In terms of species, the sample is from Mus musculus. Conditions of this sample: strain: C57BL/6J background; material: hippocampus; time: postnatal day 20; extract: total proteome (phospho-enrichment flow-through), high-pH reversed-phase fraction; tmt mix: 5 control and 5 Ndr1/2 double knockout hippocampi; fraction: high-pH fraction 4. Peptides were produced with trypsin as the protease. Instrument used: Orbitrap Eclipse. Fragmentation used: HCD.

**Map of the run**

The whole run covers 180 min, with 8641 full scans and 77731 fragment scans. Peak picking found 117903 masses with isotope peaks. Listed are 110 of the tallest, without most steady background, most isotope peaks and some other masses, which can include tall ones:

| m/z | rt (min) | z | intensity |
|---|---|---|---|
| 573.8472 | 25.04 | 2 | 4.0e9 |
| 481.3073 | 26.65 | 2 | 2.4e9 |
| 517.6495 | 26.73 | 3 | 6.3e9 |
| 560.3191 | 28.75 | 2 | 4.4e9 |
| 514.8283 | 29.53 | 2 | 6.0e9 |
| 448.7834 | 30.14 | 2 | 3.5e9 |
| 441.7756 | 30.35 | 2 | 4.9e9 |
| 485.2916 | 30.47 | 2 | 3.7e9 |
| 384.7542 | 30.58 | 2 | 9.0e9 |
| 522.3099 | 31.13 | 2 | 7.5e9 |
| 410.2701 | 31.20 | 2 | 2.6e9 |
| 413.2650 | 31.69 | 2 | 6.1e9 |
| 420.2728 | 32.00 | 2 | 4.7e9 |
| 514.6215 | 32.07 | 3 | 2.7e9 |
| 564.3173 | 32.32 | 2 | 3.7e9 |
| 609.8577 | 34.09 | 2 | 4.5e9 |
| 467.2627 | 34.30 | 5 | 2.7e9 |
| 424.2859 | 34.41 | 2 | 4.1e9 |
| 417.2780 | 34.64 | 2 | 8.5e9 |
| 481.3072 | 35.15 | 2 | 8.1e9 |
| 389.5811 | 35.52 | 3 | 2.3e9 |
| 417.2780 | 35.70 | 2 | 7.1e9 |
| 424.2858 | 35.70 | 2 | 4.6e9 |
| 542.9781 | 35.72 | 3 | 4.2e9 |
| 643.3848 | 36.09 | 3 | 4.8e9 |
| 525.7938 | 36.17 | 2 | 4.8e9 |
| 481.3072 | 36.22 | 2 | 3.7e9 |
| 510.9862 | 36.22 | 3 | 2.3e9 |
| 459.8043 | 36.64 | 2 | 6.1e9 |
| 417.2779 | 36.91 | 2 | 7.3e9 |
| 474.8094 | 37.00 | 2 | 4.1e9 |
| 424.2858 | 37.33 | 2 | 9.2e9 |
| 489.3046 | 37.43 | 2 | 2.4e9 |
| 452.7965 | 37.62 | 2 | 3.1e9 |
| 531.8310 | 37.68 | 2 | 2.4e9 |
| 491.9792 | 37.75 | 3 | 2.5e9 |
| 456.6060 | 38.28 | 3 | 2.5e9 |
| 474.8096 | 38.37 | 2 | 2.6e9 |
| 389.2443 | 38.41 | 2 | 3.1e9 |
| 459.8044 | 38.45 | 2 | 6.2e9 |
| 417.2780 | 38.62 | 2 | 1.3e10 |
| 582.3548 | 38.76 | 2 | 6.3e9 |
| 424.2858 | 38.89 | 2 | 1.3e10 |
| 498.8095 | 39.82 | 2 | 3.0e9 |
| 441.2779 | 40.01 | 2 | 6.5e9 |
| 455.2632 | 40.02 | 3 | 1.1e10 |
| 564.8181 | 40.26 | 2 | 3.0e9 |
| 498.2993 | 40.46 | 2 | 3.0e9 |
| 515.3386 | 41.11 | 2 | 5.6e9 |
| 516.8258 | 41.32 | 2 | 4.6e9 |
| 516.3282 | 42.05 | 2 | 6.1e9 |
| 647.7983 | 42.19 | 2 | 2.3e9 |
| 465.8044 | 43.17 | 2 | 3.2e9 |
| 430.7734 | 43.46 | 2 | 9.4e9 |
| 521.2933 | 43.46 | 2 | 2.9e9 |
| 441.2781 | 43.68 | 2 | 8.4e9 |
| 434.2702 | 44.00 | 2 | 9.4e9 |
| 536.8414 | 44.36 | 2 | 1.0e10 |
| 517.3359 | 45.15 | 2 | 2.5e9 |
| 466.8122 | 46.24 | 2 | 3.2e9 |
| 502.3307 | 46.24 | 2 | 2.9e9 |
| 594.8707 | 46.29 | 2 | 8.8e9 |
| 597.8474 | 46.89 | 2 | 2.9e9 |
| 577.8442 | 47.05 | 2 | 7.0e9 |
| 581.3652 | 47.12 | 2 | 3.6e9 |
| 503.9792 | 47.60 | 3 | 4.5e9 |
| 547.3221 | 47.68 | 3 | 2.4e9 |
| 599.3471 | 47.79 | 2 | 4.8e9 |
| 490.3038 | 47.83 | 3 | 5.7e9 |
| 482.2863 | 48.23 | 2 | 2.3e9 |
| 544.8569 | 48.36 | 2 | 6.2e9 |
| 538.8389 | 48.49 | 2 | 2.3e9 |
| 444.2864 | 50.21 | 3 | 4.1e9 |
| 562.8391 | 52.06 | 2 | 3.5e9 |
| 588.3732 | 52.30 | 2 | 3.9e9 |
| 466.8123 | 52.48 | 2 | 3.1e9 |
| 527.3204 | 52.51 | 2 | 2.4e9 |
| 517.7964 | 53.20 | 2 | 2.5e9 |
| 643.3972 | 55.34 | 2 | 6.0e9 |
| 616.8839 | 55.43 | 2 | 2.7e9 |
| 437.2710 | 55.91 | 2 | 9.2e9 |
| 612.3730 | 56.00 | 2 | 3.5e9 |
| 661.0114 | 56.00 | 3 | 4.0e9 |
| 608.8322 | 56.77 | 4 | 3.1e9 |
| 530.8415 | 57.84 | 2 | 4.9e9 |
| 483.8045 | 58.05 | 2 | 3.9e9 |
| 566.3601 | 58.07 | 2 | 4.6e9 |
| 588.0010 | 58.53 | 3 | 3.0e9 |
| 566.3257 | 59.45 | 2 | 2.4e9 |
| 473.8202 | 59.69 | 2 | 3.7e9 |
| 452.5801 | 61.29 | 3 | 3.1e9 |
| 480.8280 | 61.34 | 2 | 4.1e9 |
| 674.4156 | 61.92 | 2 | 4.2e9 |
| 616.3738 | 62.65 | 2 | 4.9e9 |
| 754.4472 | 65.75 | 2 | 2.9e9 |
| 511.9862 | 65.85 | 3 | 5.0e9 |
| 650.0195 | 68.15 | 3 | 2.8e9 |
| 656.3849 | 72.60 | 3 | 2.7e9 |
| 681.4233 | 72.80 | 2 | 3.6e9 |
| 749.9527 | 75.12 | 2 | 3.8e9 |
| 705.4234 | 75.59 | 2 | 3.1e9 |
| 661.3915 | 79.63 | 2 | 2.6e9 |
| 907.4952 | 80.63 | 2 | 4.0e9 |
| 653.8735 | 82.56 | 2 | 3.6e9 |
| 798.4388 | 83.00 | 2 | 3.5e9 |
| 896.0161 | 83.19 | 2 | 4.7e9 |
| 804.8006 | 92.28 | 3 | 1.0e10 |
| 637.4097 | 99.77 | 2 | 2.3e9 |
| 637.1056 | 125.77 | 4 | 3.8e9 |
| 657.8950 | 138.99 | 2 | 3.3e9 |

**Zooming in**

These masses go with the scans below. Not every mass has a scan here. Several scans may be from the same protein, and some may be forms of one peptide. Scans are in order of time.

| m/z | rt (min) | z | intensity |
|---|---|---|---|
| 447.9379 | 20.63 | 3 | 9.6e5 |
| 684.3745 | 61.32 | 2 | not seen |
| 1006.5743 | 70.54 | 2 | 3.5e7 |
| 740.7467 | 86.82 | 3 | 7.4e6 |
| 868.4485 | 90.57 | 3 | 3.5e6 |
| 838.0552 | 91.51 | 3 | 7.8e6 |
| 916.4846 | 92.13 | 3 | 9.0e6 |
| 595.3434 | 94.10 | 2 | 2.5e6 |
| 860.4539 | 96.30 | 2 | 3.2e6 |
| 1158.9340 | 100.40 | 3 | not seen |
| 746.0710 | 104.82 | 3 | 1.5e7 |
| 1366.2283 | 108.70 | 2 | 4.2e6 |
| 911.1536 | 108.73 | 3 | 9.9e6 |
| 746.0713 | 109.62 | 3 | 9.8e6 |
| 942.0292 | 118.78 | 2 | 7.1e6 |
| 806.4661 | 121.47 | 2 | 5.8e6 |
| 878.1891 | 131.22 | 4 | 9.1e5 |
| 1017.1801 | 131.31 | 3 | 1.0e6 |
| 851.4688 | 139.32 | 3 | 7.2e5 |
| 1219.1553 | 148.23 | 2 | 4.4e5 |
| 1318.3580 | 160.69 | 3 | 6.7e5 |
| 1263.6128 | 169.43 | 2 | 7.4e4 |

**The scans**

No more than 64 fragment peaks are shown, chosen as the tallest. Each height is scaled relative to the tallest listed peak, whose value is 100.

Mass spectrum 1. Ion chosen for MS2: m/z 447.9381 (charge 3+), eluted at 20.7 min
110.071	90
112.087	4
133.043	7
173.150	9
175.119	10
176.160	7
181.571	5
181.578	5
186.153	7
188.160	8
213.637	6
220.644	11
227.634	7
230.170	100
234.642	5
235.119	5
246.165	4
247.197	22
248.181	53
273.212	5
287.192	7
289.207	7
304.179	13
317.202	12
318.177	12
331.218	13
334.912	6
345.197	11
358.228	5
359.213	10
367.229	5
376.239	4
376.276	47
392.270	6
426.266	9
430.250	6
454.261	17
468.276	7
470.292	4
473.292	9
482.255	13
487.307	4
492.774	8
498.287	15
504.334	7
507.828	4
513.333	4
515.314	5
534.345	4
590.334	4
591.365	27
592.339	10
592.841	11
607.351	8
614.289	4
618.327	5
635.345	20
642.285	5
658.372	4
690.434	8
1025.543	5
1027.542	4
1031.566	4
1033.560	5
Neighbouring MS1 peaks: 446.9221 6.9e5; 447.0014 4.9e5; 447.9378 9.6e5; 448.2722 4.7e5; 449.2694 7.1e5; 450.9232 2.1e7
Fragment assignments: 376.276 y1 +K[TMT6plex], 504.334 y2 +Q, 591.365 y3 +S, 690.434 y4 +V, 359.213 b1 +[TMT6plex]-E, 515.314 b2 +R, 487.307 y2-NH3, 498.287 b2-NH3, 635.345 b3-NH3, 318.177 b3-NH3 2+, 331.218 a1, 110.071 immonium H, 112.087 immonium R-NH3, 230.170 tag ion
Assignment: [TMT6plex]-ERHVSQK[TMT6plex]
Assignment confidence: fairly confident
Alternatives: none found

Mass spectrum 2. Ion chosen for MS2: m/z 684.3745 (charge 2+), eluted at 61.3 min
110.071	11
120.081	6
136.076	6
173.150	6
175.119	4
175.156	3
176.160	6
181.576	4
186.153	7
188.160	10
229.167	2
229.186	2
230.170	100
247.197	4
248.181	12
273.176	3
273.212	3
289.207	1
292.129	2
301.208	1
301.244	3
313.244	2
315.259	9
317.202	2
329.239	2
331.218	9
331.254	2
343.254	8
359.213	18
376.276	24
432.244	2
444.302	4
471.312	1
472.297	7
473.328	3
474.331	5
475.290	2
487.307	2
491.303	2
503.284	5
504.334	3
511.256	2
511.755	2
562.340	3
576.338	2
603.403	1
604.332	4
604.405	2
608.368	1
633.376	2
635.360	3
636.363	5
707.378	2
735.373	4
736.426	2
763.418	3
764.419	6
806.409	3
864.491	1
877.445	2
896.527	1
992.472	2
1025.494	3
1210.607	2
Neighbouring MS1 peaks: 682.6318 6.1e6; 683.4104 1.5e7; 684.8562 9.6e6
Fragment assignments: 376.276 y1 +K[TMT6plex], 491.303 y2 +D, 562.340 y3 +A, 633.376 y4 +A, 764.419 y5 +M, 1025.494 y7 +C[Carbamidomethyl]T, 343.254 b1 +[TMT6plex]-I, 503.284 b2 +C[Carbamidomethyl], 604.332 b3 +T, 735.373 b4 +M, 806.409 b5 +A, 877.445 b6 +A, 992.472 b7 +D, 315.259 a1, 475.290 a2, 576.338 a3, 707.378 a4, 230.170 tag ion
Assignment: [TMT6plex]-IC[Carbamidomethyl]TMAADK[TMT6plex]
Assignment confidence: confident
Alternatives: none found

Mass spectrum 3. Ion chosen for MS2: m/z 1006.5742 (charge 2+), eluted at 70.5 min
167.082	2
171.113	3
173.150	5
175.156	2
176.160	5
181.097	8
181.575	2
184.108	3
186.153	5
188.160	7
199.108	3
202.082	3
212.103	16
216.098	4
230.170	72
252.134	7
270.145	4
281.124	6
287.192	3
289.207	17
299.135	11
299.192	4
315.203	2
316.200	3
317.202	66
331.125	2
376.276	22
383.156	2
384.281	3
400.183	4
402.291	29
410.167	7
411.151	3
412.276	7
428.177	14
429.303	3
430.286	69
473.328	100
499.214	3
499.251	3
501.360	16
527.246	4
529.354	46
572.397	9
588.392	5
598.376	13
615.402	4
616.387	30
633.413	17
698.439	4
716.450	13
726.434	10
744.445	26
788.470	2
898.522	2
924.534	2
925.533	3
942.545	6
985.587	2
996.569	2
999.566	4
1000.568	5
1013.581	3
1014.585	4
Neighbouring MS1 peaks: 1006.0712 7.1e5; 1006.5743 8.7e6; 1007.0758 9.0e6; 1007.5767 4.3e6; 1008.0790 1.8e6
Fragment assignments: 376.276 y1 +K[TMT6plex], 473.328 y2 +P, 572.397 y3 +V, 788.470 y5 +SE, 999.566 y7 +PN, 317.202 b1 +[TMT6plex]-S, 430.286 b2 +L, 529.354 b3 +V, 616.387 b4 +S, 744.445 b5 +Q, 942.545 b7 +PT, 1013.581 b8 +A, 412.276 b2-H2O, 598.376 b4-H2O, 726.434 b5-H2O, 924.534 b7-H2O, 289.207 a1, 402.291 a2, 501.360 a3, 588.392 a4, 716.450 a5, 985.587 a8, 171.113 internal PT-CO, 181.097 internal PT-H2O, 184.108 internal PN-CO, 199.108 internal PT, 202.082 internal NS, 212.103 internal PN, 216.098 internal SQ, 252.134 internal PTA-H2O, 270.145 internal PTA, 281.124 internal PNS-H2O, 299.135 internal PNS, 331.125 internal NSE, 428.177 internal PNSE, 527.246 internal PNSEV, 230.170 tag ion, 925.533 b7-H2O isotope, 1000.568 y7 isotope, 1014.585 b8 isotope
Assignment: [TMT6plex]-SLVSQPTAPNSEVPK[TMT6plex]
Assignment confidence: confident
Alternatives: none found

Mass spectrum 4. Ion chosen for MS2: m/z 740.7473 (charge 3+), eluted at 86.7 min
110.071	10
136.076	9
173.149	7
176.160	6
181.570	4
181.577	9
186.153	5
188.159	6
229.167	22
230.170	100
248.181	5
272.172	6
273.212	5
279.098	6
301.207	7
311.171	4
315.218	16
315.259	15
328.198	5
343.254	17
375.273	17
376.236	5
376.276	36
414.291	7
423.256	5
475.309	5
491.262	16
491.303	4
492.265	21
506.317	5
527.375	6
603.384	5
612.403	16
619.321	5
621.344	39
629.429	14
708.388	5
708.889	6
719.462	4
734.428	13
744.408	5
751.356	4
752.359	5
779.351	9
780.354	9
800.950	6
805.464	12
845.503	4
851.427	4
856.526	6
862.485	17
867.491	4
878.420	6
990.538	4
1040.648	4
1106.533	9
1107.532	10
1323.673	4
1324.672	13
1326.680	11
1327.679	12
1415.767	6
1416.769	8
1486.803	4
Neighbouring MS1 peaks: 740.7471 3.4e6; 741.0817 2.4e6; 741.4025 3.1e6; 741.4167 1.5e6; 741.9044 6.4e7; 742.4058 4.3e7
Fragment assignments: 376.276 y1 +K[TMT6plex], 629.429 y3 +PR, 315.218 y3 2+, 845.503 y5 +SE, 423.256 y5 2+, 1415.767 y11, 708.388 y11 2+, 1486.803 y12 +A, 343.254 b1 +[TMT6plex]-L, 506.317 b2 +Y, 621.344 b3 +D, 734.428 b4 +L, 805.464 b5 +A, 862.485 b6 +G, 612.403 y3-NH3, 315.259 a1, 136.076 immonium Y, 230.170 tag ion, 708.889 y11 2+ isotope, 1416.769 y11 isotope
Assignment: [TMT6plex]-LYDLAGPSSIESEPRK[TMT6plex]
Assignment confidence: confident
Alternatives: none found

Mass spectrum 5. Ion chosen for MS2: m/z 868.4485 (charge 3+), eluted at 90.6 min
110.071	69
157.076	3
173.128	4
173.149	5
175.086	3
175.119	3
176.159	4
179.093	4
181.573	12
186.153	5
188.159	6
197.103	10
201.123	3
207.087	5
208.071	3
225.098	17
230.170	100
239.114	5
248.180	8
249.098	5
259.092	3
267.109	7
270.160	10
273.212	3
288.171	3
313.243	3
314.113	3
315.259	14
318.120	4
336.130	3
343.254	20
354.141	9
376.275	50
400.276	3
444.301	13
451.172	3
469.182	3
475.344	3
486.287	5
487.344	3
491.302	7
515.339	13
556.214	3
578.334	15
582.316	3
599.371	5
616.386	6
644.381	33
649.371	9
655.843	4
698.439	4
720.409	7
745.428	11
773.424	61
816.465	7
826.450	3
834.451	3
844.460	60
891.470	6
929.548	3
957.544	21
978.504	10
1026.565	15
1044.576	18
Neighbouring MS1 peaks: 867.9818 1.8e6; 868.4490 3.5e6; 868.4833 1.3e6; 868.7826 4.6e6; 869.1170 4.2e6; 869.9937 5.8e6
Fragment assignments: none
Assignment: not identified

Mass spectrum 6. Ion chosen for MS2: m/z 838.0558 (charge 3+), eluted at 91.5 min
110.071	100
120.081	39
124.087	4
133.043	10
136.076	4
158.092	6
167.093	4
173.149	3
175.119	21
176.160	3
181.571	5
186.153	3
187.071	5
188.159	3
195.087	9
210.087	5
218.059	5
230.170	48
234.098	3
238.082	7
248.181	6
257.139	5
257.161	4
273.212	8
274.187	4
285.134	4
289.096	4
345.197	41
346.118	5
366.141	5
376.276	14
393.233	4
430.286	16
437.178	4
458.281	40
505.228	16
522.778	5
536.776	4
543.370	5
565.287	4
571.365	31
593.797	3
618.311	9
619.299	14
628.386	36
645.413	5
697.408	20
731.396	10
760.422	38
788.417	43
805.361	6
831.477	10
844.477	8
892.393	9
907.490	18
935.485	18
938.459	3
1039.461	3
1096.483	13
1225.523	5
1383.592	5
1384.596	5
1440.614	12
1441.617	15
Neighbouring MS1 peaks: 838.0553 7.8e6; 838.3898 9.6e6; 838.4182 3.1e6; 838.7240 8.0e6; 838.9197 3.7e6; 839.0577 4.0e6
Fragment assignments: 175.119 y1 +R, 274.187 y2 +V, 619.299 y5 +GC[Carbamidomethyl]Q, 805.361 y7 +GE, 892.393 y8 +S, 1039.461 y9 +F, 1096.483 y10 +G, 1225.523 y11 +E, 1383.592 y13 +GT, 1440.614 y14 +G, 345.197 b1 +[TMT6plex]-D, 458.281 b2 +L, 571.365 b3 +L, 628.386 b4 +G, 788.417 b5 +C[Carbamidomethyl], 935.485 b6 +F, 536.776 b7 2+ +H, 565.287 b8 2+ +G, 593.797 b9 2+ +G, 158.092 y1-NH3, 257.161 y2-NH3, 430.286 a2, 543.370 a3, 760.422 a5, 907.490 a6, 167.093 internal HG-CO, 187.071 internal EG, 195.087 internal HG, 218.059 internal GC[Carbamidomethyl], 257.139 internal FH-CO, 285.134 internal FH, 289.096 internal C[Carbamidomethyl]Q, 346.118 internal GC[Carbamidomethyl]Q, 110.071 immonium H, 120.081 immonium F, 133.043 immonium C(cam), 230.170 tag ion, 1384.596 y13 isotope, 1441.617 y14 isotope
Assignment: [TMT6plex]-DLLGC[Carbamidomethyl]FHGGTEGFSGEGC[Carbamidomethyl]QVR
Assignment confidence: confident
Alternatives: none found

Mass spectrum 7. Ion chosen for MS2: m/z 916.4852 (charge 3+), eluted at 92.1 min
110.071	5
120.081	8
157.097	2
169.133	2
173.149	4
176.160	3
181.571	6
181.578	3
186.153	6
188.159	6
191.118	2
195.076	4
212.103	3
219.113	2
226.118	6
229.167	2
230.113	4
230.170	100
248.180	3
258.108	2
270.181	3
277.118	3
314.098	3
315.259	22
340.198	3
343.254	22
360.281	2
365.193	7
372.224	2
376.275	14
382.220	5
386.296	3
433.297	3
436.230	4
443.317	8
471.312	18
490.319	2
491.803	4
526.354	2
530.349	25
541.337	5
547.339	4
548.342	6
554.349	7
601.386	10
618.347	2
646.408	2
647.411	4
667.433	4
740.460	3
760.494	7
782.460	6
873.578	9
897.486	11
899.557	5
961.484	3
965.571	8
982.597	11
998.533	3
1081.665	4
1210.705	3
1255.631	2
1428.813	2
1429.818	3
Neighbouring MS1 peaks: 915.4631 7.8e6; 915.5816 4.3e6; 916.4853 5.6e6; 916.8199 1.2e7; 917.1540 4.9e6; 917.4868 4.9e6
Fragment assignments: 376.275 y1 +K[TMT6plex], 433.297 y2 +G, 530.349 y3 +P, 601.386 y4 +A, 982.597 y7 +PQR, 491.803 y7 2+, 1081.665 y8 +V, 541.337 y8 2+, 1210.705 y9 +E, 1428.813 y11 +AF, 343.254 b1 +[TMT6plex]-I, 471.312 b2 +Q, 618.347 b3 +M[Oxidation], 961.484 b6 +LDD, 740.460 y5-NH3, 965.571 y7-NH3, 554.349 b3-CH4SO, 667.433 b4-CH4SO, 782.460 b5-CH4SO, 897.486 b6-CH4SO, 998.533 b7-CH4SO, 1255.631 b9-CH4SO, 315.259 a1, 443.317 a2, 226.118 internal APG, 382.220 internal PQR, 120.081 immonium F, 230.170 tag ion, 1429.818 y11 isotope
Assignment: [TMT6plex]-IQM[Oxidation]LDDTQEAFEVPQRAPGK[TMT6plex]
Assignment confidence: confident
Alternatives: none found

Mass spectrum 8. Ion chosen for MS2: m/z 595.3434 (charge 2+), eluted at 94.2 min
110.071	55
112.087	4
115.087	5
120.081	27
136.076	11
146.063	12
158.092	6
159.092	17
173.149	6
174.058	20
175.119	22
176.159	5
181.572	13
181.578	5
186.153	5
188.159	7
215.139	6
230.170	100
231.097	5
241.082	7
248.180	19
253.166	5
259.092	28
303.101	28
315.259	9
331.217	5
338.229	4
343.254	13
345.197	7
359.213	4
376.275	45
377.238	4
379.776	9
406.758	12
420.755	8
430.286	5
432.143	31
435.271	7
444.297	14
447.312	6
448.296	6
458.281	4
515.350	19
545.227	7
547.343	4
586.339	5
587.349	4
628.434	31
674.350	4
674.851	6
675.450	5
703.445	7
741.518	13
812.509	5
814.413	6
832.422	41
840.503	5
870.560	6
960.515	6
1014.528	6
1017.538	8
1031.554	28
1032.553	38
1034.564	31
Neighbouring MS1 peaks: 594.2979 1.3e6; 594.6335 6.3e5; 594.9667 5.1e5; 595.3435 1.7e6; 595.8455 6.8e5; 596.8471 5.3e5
Fragment assignments: 376.275 y1 +K[TMT6plex], 379.776 y4 2+ +ILR, 444.297 y5 2+ +E, 174.058 b1 +[Acetyl]-M, 303.101 b2 +E, 432.143 b3 +E, 545.227 b4 +I, 814.413 b6 +LR, 515.350 y2-NH3, 628.434 y3-NH3, 741.518 y4-NH3, 870.560 y5-NH3, 146.063 a1, 586.339 prec-H2O 2+, 112.087 immonium R-NH3, 230.170 tag ion
Assignment: [Acetyl]-MEEILRK[TMT6plex]
Assignment confidence: confident
Alternatives: none found

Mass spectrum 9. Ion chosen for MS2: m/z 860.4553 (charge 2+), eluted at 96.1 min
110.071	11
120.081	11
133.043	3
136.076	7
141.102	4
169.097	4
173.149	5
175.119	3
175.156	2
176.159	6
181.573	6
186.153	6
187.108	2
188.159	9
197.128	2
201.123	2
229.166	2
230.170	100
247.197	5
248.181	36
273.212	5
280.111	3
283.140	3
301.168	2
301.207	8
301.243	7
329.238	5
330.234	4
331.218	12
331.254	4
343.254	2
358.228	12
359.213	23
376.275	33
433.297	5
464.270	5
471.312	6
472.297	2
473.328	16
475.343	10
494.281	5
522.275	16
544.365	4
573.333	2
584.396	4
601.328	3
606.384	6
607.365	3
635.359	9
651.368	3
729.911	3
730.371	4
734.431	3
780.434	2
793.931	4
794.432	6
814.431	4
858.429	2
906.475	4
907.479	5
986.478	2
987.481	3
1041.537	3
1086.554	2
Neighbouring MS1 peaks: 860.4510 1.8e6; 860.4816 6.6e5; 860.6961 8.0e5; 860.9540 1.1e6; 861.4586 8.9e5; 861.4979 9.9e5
Fragment assignments: 376.275 y1 +K[TMT6plex], 433.297 y2 +G, 651.368 y4 +SM, 814.431 y5 +Y, 986.478 y7 +GD, 359.213 b1 +[TMT6plex]-E, 522.275 b2 +Y, 635.359 b3 +L, 734.431 b4 +V, 906.475 b6 +GD, 331.218 a1, 494.281 a2, 607.365 a3, 136.076 immonium Y, 230.170 tag ion, 907.479 b6 isotope
Assignment: [TMT6plex]-EYLVGDYSMGK[TMT6plex]
Assignment confidence: confident
Alternatives: none found

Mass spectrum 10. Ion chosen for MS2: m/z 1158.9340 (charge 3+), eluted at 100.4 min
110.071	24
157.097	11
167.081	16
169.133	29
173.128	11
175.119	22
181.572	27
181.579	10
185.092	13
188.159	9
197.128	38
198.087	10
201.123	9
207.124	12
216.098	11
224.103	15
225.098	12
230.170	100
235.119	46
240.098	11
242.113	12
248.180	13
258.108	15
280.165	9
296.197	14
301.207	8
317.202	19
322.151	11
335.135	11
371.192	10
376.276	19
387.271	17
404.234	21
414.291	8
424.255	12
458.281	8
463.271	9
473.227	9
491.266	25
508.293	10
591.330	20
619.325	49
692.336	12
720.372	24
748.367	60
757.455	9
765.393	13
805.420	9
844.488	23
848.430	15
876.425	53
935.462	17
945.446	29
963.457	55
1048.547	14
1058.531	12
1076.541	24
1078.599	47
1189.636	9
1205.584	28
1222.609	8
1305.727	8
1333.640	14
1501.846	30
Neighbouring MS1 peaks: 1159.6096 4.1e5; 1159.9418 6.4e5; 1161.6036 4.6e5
Fragment assignments: 175.119 y1 +R, 387.271 y3 +LV, 757.455 y6 +IQE, 844.488 y7 +S, 1078.599 y9 +PH, 1305.727 y11 +VQ, 1501.846 y13 +PV, 317.202 b1 +[TMT6plex]-S, 404.234 b2 +S, 491.266 b3 +S, 619.325 b4 +Q, 748.367 b5 +E, 876.425 b6 +Q, 963.457 b7 +S, 1076.541 b8 +L, 1205.584 b9 +E, 1333.640 b10 +Q, 1189.636 y10-NH3, 945.446 b7-H2O, 1058.531 b8-H2O, 463.271 a3, 591.330 a4, 720.372 a5, 848.430 a6, 935.462 a7, 1048.547 a8, 157.097 internal PS-CO, 167.081 internal PS-H2O, 169.133 internal PV-CO, 173.128 internal SL-CO, 185.092 internal PS, 197.128 internal PV, 198.087 internal SQ-H2O, 201.123 internal SL, 207.124 internal PH-CO, 216.098 internal SQ, 224.103 internal GPS-H2O, 225.098 internal HS, 235.119 internal PH, 240.098 internal QE-H2O, 242.113 internal GPS, 258.108 internal QE, 296.197 internal PVV, 322.151 internal PHS, 371.192 internal LEQ, 424.255 internal PVVQ, 692.336 internal PHSIQE, 110.071 immonium H, 230.170 tag ion
Assignment: [TMT6plex]-SSSQEQSLEQGPSLNTAPVVQPHSIQELVR
Assignment confidence: confident
Alternatives: none found

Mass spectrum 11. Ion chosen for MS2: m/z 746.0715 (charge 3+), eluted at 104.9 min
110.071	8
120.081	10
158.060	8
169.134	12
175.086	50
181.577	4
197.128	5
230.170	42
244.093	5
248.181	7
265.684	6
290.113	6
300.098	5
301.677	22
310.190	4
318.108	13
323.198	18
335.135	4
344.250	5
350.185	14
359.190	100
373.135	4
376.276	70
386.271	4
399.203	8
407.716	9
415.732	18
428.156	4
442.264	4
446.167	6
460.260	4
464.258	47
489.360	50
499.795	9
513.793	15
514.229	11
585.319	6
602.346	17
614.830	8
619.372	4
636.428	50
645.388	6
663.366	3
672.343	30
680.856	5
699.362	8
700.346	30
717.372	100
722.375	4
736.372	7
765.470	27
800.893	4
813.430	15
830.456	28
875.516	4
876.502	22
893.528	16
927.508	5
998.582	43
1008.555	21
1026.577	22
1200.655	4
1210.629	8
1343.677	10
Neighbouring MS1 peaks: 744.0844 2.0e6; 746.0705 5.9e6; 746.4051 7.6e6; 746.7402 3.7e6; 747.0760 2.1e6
Fragment assignments: 376.276 y1 +K[TMT6plex], 893.528 y5, 1008.555 y6 +D, 736.372 y9 2+ +FC[Carbamidomethyl]R, 386.271 b1 +[TMT6plex]-R, 614.830 b7 2+, 1343.677 b8 +D, 672.343 b8 2+, 875.516 y5-H2O, 876.502 y5-NH3, 1210.629 b7-H2O, 110.071 immonium H, 120.081 immonium F, 230.170 tag ion
Assignment: [TMT6plex]-RLEHFC[Carbamidomethyl]RDFELQK[TMT6plex]
Assignment confidence: fairly confident
Alternatives: none found

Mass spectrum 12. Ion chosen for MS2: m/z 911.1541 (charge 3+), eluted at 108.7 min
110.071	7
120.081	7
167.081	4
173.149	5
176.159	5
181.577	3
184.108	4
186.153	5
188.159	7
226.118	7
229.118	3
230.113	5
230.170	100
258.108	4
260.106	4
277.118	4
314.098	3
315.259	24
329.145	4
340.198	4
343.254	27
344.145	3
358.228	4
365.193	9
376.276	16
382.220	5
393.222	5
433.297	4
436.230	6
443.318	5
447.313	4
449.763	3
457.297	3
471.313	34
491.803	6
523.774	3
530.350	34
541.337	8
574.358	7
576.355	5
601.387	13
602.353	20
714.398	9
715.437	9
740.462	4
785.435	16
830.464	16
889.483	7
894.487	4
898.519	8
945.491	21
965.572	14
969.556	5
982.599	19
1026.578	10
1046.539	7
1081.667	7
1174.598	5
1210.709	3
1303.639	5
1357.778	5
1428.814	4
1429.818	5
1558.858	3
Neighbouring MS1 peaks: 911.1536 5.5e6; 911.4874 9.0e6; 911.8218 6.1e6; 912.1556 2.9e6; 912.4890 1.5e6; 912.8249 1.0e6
Compared with scan 7, the neutral mass is about 15.99 Da lighter. Recurring here: scan 7's y3, y4, y7, y7 2+, y8, y8 2+, y9 and y11. Moved by the same mass: that scan's b3 to 602.353, b6 to 945.491.
Fragment assignments: 376.276 y1 +K[TMT6plex], 433.297 y2 +G, 530.350 y3 +P, 601.387 y4 +A, 982.599 y7 +PQR, 491.803 y7 2+, 1081.667 y8 +V, 541.337 y8 2+, 1210.709 y9 +E, 1357.778 y10 +F, 1428.814 y11 +A, 343.254 b1 +[TMT6plex]-I, 471.313 b2 +Q, 602.353 b3 +M, 715.437 b4 +L, 830.464 b5 +D, 945.491 b6 +D, 1046.539 b7 +T, 1174.598 b8 +Q, 1303.639 b9 +E, 740.462 y5-NH3, 965.572 y7-NH3, 315.259 a1, 443.318 a2, 574.358 a3, 226.118 internal PQ, 229.118 internal LD, 230.113 internal TQ, 258.108 internal QE, 260.106 internal QM, 277.118 internal FE, 329.145 internal QEA, 344.145 internal LDD, 382.220 internal PQR, 120.081 immonium F, 230.170 tag ion, 1429.818 y11 isotope
Assignment: [TMT6plex]-IQMLDDTQEAFEVPQRAPGK[TMT6plex]
Assignment confidence: confident
Alternatives: none found

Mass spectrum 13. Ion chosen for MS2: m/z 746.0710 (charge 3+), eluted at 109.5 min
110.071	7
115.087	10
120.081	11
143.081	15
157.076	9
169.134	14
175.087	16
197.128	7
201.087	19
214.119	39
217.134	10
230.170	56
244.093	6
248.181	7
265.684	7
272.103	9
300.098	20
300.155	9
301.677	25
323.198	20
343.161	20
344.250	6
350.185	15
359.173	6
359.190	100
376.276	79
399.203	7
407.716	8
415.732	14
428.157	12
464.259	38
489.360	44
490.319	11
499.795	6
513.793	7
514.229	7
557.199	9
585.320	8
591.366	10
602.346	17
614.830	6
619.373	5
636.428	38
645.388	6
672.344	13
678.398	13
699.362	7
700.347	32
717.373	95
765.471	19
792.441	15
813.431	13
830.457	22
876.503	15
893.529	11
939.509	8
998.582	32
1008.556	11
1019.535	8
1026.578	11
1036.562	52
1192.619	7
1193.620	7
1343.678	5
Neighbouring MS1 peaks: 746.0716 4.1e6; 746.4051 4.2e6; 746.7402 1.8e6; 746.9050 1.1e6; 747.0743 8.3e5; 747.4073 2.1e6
The same precursor as scan 11, but 5 min later. Shared peaks include that scan's b7 2+, b8, b8 2+, y1, y5 and y6.
Fragment assignments: 376.276 y1 +K[TMT6plex], 893.529 y5, 1008.556 y6 +D, 614.830 b7 2+, 1343.678 b8 +D, 672.344 b8 2+, 876.503 y5-NH3, 110.071 immonium H, 120.081 immonium F, 230.170 tag ion
Assignment: [TMT6plex]-RLEHFC[Carbamidomethyl]RDFELQK[TMT6plex]
Assignment confidence: fairly confident
Alternatives: none found

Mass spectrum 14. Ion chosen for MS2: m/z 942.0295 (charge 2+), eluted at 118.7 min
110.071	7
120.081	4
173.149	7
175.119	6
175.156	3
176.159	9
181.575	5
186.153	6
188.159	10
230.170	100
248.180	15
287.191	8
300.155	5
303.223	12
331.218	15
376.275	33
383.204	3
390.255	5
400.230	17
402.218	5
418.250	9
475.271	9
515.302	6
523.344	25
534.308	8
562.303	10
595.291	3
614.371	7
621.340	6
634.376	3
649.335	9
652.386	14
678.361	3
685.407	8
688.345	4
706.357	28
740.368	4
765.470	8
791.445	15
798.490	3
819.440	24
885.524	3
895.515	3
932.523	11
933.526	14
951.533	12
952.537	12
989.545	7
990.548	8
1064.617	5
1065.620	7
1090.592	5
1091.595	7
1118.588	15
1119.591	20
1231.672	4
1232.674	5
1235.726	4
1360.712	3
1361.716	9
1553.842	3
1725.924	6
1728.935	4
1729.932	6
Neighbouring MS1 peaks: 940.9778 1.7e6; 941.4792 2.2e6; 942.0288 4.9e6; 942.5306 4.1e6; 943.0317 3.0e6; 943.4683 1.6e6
Fragment assignments: 376.275 y1 +K[TMT6plex], 523.344 y2 +F, 652.386 y3 +E, 765.470 y4 +I, 951.533 y6 +GE, 1064.617 y7 +L, 331.218 b1 +[TMT6plex]-T, 418.250 b2 +S, 475.271 b3 +G, 562.303 b4 +S, 649.335 b5 +S, 706.357 b6 +G, 819.440 b7 +L, 932.523 b8 +L, 989.545 b9 +G, 1118.588 b10 +E, 1231.672 b11 +I, 1360.712 b12 +E, 634.376 y3-H2O, 688.345 b6-H2O, 303.223 a1, 390.255 a2, 534.308 a4, 621.340 a5, 678.361 a6, 791.445 a7, 1090.592 a10, 300.155 internal LGE, 120.081 immonium F, 230.170 tag ion, 952.537 y6 isotope, 990.548 b9 isotope, 1091.595 a10 isotope, 1119.591 b10 isotope, 1232.674 b11 isotope
Assignment: [TMT6plex]-TSGSSGLLGEIEFK[TMT6plex]
Assignment confidence: confident
Alternatives: none found

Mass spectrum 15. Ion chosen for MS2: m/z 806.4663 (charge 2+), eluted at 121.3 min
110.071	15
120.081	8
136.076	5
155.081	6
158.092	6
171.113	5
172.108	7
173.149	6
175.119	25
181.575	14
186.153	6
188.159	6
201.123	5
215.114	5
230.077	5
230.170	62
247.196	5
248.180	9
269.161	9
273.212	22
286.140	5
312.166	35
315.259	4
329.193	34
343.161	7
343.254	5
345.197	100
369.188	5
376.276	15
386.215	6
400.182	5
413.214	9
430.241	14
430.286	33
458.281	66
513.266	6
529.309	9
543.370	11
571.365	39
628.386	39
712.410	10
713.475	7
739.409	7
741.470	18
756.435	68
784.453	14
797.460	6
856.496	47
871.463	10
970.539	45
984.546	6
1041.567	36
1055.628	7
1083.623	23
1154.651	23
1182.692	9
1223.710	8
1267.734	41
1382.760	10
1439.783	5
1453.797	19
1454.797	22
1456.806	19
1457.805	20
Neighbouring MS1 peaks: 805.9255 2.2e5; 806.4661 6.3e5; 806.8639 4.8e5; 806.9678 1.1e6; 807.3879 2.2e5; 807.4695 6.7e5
Fragment assignments: 175.119 y1 +R, 329.193 y3 +PG, 430.241 y4 +T, 529.309 y5 +V, 756.435 y7 +NL, 871.463 y8 +D, 984.546 y9 +I, 1041.567 y10 +G, 1154.651 y11 +I, 1267.734 y12 +L, 345.197 b1 +[TMT6plex]-D, 458.281 b2 +L, 571.365 b3 +I, 628.386 b4 +G, 741.470 b5 +I, 856.496 b6 +D, 970.539 b7 +N, 1083.623 b8 +L, 1182.692 b9 +V, 158.092 y1-NH3, 215.114 y2-NH3, 312.166 y3-NH3, 413.214 y4-NH3, 739.409 y7-NH3, 430.286 a2, 543.370 a3, 713.475 a5, 1055.628 a8, 797.460 prec-H2O 2+, 155.081 internal PG, 171.113 internal IG, 201.123 internal VT, 230.077 internal DN, 286.140 internal GID, 343.161 internal IDN, 400.182 internal GIDN, 230.170 tag ion
Assignment: [TMT6plex]-DLIGIDNLVTPGR
Assignment confidence: confident
Alternatives: none found

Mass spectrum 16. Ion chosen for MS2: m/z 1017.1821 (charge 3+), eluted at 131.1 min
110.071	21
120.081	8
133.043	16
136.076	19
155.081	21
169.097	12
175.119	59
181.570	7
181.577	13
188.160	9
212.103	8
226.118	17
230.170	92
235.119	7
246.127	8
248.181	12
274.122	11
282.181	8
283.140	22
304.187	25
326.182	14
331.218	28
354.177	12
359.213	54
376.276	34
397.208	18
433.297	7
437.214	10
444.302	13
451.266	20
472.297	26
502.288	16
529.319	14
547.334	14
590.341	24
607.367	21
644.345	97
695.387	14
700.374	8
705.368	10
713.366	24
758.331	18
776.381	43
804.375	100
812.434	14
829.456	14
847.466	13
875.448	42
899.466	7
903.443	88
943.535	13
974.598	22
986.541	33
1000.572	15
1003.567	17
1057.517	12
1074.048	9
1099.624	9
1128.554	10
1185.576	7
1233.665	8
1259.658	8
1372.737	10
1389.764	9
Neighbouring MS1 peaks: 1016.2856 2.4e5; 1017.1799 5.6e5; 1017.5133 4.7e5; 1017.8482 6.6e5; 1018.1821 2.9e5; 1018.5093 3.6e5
Fragment assignments: 175.119 y1 +R, 331.218 y2 +R, 444.302 y3 +L, 607.367 y4 +Y, 304.187 y4 2+, 1003.567 y8, 502.288 y8 2+, 1389.764 y11 +LC[Carbamidomethyl]L, 695.387 y11 2+, 1074.048 y20 2+, 359.213 b1 +[TMT6plex]-E, 472.297 b2 +I, 529.319 b3 +G, 644.345 b4 +D, 804.375 b5 +C[Carbamidomethyl], 903.443 b6 +V, 1057.517 b8 +PG, 1128.554 b9 +A, 1185.576 b10 +G, 590.341 y4-NH3, 705.368 y5-NH3, 986.541 y8-NH3, 1099.624 y9-NH3, 1259.658 y10-NH3, 1372.737 y11-NH3, 776.381 a5, 875.448 a6, 155.081 internal PG, 169.097 internal PA, 226.118 internal PGA, 246.127 internal LC[Carbamidomethyl]-CO, 274.122 internal LC[Carbamidomethyl], 282.181 internal LPA, 283.140 internal PGAG, 354.177 internal PGAGA, 397.208 internal PALD, 133.043 immonium C(cam), 136.076 immonium Y, 230.170 tag ion
Assignment: [TMT6plex]-EIGDC[Carbamidomethyl]VPGAGATSTDLC[Carbamidomethyl]LPALDYLRR
Assignment confidence: confident
Alternatives: none found

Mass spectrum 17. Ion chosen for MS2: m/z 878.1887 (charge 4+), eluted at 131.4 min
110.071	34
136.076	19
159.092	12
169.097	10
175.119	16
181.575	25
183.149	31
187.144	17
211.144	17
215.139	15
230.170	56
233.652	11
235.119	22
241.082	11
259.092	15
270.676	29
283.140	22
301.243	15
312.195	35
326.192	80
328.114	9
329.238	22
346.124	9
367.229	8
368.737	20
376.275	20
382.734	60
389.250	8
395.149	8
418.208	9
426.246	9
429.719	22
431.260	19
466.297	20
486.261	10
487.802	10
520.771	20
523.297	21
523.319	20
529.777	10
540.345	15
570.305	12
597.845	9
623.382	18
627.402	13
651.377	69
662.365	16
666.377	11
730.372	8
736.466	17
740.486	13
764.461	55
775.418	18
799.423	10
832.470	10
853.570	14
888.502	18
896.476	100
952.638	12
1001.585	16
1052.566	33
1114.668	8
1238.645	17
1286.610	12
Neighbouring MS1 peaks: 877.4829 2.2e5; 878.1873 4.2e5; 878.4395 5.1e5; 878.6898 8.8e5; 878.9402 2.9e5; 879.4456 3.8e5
Fragment assignments: 175.119 y1 +R, 389.250 y3 +TL, 662.365 y5 +C[Carbamidomethyl]L, 799.423 y6 +H, 896.476 y7 +P, 1052.566 y9 +GV, 1238.645 y10 +W, 329.238 b1 +[TMT6plex]-V, 466.297 b2 +H, 233.652 b2 2+, 523.319 b3 +G, 651.377 b4 +Q, 326.192 b4 2+, 764.461 b5 +L, 382.734 b5 2+, 431.260 b6 2+ +P, 487.802 b7 2+ +L, 597.845 b9 2+ +YG, 301.243 a1, 623.382 a4, 736.466 a5, 183.149 internal LP-CO, 187.144 internal TI-CO, 211.144 internal LP, 215.139 internal TI, 235.119 internal PH, 241.082 internal EE-H2O, 259.092 internal EE, 328.114 internal EES-H2O, 346.124 internal EES, 395.149 internal PHC[Carbamidomethyl], 110.071 immonium H, 136.076 immonium Y, 159.092 immonium W, 230.170 tag ion
Assignment: [TMT6plex]-VHGQLPLYGMTIEESEEEWGVPHC[Carbamidomethyl]LTLR
Assignment confidence: confident
Alternatives: none found

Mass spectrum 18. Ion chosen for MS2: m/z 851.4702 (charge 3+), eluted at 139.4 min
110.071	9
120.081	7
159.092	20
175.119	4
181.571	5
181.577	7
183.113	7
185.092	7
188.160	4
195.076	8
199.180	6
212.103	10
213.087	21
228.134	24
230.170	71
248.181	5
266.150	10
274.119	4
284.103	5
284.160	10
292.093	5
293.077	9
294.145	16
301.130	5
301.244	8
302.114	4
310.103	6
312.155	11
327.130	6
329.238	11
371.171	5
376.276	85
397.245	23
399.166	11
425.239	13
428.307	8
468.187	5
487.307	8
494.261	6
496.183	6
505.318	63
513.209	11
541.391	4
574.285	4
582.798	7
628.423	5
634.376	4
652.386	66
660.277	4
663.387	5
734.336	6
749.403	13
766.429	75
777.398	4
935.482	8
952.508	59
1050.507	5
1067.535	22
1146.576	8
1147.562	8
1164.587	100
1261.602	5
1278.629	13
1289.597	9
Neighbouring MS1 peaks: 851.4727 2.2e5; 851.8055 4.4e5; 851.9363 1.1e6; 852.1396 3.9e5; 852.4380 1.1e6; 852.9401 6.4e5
Fragment assignments: 376.276 y1 +K[TMT6plex], 663.387 y4 +ATD, 329.238 b1 +[TMT6plex]-V, 428.307 b2 +V, 541.391 b3 +L, 628.423 b4 +S, 301.244 a1, 120.081 immonium F, 230.170 tag ion
Assignment: [TMT6plex]-VVLSLSTQADRLFDDATDK[TMT6plex]
Assignment confidence: fairly confident
Alternatives: none found

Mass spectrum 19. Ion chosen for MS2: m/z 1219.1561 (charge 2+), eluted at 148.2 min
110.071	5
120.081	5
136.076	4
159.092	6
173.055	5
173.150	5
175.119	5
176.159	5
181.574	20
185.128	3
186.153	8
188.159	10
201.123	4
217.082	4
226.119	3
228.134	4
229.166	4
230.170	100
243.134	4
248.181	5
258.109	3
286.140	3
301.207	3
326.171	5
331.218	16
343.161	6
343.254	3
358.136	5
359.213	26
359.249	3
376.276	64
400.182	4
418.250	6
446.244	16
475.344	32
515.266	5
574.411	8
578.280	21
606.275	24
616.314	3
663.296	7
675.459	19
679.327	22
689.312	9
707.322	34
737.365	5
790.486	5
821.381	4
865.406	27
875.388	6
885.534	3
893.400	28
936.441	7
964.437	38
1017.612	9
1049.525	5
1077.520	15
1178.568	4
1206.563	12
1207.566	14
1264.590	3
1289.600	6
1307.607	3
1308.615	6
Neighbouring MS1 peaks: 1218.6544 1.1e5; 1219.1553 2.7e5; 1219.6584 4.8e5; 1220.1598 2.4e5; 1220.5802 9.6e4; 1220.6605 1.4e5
Fragment assignments: 376.276 y1 +K[TMT6plex], 475.344 y2 +V, 574.411 y3 +V, 675.459 y4 +T, 790.486 y5 +D, 1017.612 y8 +GGL, 359.213 b1 +[TMT6plex]-E, 446.244 b2 +S, 606.275 b3 +C[Carbamidomethyl], 707.322 b4 +T, 893.400 b5 +W, 964.437 b6 +A, 1077.520 b7 +L, 1206.563 b8 +E, 1307.607 b9 +T, 359.249 y1-NH3, 689.312 b4-H2O, 875.388 b5-H2O, 1289.600 b9-H2O, 331.218 a1, 418.250 a2, 578.280 a3, 679.327 a4, 865.406 a5, 936.441 a6, 1049.525 a7, 1178.568 a8, 185.128 internal AL, 201.123 internal TV, 217.082 internal DT, 228.134 internal LGG, 243.134 internal LE, 286.140 internal GLD, 343.161 internal GGLD, 159.092 immonium W, 230.170 tag ion, 1207.566 b8 isotope
Assignment: [TMT6plex]-ESC[Carbamidomethyl]TWALETLGGLDTVVK[TMT6plex]
Assignment confidence: confident
Alternatives: none found

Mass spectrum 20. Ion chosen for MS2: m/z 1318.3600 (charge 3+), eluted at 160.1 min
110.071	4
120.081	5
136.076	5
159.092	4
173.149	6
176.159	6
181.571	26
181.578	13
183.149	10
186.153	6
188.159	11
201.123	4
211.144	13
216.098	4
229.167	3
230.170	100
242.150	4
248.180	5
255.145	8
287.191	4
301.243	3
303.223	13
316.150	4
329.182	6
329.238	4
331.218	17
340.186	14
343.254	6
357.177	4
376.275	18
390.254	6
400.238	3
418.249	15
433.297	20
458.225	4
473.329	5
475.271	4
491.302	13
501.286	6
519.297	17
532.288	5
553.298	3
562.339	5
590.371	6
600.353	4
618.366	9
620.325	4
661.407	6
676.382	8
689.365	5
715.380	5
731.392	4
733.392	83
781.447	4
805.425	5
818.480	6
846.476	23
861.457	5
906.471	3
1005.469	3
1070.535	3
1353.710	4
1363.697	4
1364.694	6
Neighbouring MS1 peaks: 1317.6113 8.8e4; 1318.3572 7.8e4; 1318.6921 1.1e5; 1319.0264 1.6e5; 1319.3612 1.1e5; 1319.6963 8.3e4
Fragment assignments: 376.275 y1 +K[TMT6plex], 433.297 y2 +G, 562.339 y3 +E, 676.382 y4 +N, 805.425 y5 +E, 906.471 y6 +T, 620.325 y9 2+ +GLY, 331.218 b1 +[TMT6plex]-T, 418.249 b2 +S, 519.297 b3 +T, 618.366 b4 +V, 733.392 b5 +D, 846.476 b6 +L, 400.238 b2-H2O, 501.286 b3-H2O, 600.353 b4-H2O, 715.380 b5-H2O, 303.223 a1, 390.254 a2, 491.302 a3, 590.371 a4, 818.480 a6, 183.149 internal LP-CO, 201.123 internal TV, 211.144 internal LP, 216.098 internal SQ, 242.150 internal QL, 316.150 internal TVD, 329.182 internal SQL, 340.186 internal PIE, 357.177 internal QLD, 458.225 internal IESQ, 136.076 immonium Y, 159.092 immonium W, 230.170 tag ion
Assignment: [TMT6plex]-TSTVDLPIESQLLWQLDREM[Oxidation]LGLYTENEGK[TMT6plex]
Assignment confidence: fairly confident
Alternatives: none found

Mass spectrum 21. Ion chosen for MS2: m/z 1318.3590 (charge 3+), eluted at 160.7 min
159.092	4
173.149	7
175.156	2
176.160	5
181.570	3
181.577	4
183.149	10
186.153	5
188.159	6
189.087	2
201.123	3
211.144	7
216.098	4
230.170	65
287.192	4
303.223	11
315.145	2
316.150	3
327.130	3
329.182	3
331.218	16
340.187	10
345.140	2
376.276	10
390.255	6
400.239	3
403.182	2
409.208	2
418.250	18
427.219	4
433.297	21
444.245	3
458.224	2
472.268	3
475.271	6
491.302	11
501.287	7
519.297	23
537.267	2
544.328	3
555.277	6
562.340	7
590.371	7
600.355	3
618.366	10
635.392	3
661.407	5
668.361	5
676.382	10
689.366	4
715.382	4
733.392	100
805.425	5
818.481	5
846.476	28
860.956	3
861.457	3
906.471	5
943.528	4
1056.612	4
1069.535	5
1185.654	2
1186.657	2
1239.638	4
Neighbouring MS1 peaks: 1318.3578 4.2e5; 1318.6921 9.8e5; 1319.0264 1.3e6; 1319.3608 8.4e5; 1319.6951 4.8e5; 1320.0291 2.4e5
Same precursor as scan 20. Recurring here: scan 20's b5, b6, y1, y2, y3, y4, y5 and y6.
Fragment assignments: 376.276 y1 +K[TMT6plex], 433.297 y2 +G, 562.340 y3 +E, 676.382 y4 +N, 805.425 y5 +E, 906.471 y6 +T, 1069.535 y7 +Y, 1239.638 y9 +GL, 331.218 b1 +[TMT6plex]-T, 418.250 b2 +S, 519.297 b3 +T, 618.366 b4 +V, 733.392 b5 +D, 846.476 b6 +L, 943.528 b7 +P, 1056.612 b8 +I, 1185.654 b9 +E, 544.328 y3-H2O, 400.239 b2-H2O, 501.287 b3-H2O, 600.355 b4-H2O, 715.382 b5-H2O, 303.223 a1, 390.255 a2, 491.302 a3, 590.371 a4, 818.481 a6, 183.149 internal LP-CO, 189.087 internal ST, 201.123 internal TV, 211.144 internal LP, 216.098 internal SQ, 315.145 internal WQ, 316.150 internal TVD, 327.130 internal ESQ-H2O, 329.182 internal SQL, 340.187 internal PIE, 345.140 internal ESQ, 403.182 internal STVD, 427.219 internal PIES, 458.224 internal IESQ, 555.277 internal PIESQ, 668.361 internal PIESQL, 159.092 immonium W, 230.170 tag ion, 1186.657 b9 isotope
Assignment: [TMT6plex]-TSTVDLPIESQLLWQLDREM[Oxidation]LGLYTENEGK[TMT6plex]
Assignment confidence: confident
Alternatives: none found

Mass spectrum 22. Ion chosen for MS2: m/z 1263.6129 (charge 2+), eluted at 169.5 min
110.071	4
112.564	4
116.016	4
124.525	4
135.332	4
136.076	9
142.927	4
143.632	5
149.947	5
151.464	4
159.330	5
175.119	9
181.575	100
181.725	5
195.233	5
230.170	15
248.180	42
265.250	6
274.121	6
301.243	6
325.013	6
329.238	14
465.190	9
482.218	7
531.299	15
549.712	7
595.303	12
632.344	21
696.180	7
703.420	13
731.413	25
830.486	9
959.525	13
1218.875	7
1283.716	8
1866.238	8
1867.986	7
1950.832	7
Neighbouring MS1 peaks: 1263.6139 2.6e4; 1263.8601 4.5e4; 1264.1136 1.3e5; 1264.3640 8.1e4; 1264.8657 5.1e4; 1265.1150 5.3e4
Fragment assignments: none
Assignment: no confident match

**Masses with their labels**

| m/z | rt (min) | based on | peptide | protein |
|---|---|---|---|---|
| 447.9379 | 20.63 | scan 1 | [TMT6plex]-ERHVSQK[TMT6plex] | Arfgef3 |
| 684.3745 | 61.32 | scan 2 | [TMT6plex]-IC[Carbamidomethyl]TMAADK[TMT6plex] | Arfgef3 |
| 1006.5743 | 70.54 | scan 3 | [TMT6plex]-SLVSQPTAPNSEVPK[TMT6plex] | Farp1 |
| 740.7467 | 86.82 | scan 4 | [TMT6plex]-LYDLAGPSSIESEPRK[TMT6plex] | Arfgef3 |
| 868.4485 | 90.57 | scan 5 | no label | - |
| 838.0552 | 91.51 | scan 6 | [TMT6plex]-DLLGC[Carbamidomethyl]FHGGTEGFSGEGC[Carbamidomethyl]QVR | Arfgef3 |
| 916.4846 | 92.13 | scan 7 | [TMT6plex]-IQM[Oxidation]LDDTQEAFEVPQRAPGK[TMT6plex] | Farp1 |
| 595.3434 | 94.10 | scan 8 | [Acetyl]-MEEILRK[TMT6plex] | Arfgef3 |
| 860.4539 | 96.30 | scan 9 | [TMT6plex]-EYLVGDYSMGK[TMT6plex] | Arfgef3 |
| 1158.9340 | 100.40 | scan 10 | [TMT6plex]-SSSQEQSLEQGPSLNTAPVVQPHSIQELVR | Arfgef3 |
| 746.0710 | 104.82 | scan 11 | [TMT6plex]-RLEHFC[Carbamidomethyl]RDFELQK[TMT6plex] | Farp1 |
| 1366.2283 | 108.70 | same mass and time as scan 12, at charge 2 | [TMT6plex]-IQMLDDTQEAFEVPQRAPGK[TMT6plex] | Farp1 |
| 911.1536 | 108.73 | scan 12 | [TMT6plex]-IQMLDDTQEAFEVPQRAPGK[TMT6plex] | Farp1 |
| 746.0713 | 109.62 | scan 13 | [TMT6plex]-RLEHFC[Carbamidomethyl]RDFELQK[TMT6plex] | Farp1 |
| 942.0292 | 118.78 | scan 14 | [TMT6plex]-TSGSSGLLGEIEFK[TMT6plex] | Arfgef3 |
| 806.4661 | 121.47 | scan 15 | [TMT6plex]-DLIGIDNLVTPGR | Farp1 |
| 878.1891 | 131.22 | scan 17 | [TMT6plex]-VHGQLPLYGMTIEESEEEWGVPHC[Carbamidomethyl]LTLR | Farp1 |
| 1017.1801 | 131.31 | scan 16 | [TMT6plex]-EIGDC[Carbamidomethyl]VPGAGATSTDLC[Carbamidomethyl]LPALDYLRR | Arfgef3 |
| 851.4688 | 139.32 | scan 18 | [TMT6plex]-VVLSLSTQADRLFDDATDK[TMT6plex] | Arfgef3 |
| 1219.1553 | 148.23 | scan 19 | [TMT6plex]-ESC[Carbamidomethyl]TWALETLGGLDTVVK[TMT6plex] | Arfgef3 |
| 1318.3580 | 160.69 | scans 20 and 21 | [TMT6plex]-TSTVDLPIESQLLWQLDREM[Oxidation]LGLYTENEGK[TMT6plex] | Hspa4 |
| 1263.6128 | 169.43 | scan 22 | no label | - |

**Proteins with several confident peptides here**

- Scans 1, 2, 4, 6, 8, 9, 10, 14, 16, 18 and 19: 11 peptides of Brefeldin A-inhibited guanine nucleotide-exchange protein 3 (Arfgef3, Q3UGY8). These scans cover residues 1-7, 22-39, 376-391, 1042-1085, 1108-1126, 1217-1223, 1311-1321, 1367-1392, 1619-1639 and 2006-2013 of its 2170 residues.
- Scans 3, 7, 11, 12, 13, 15 and 17: 5 peptides of FERM, ARHGEF and pleckstrin domain-containing protein 1 (Farp1, F8VPU2). These scans cover residues 44-63, 373-387, 663-675, 749-761 and 804-831 of its 1048 residues.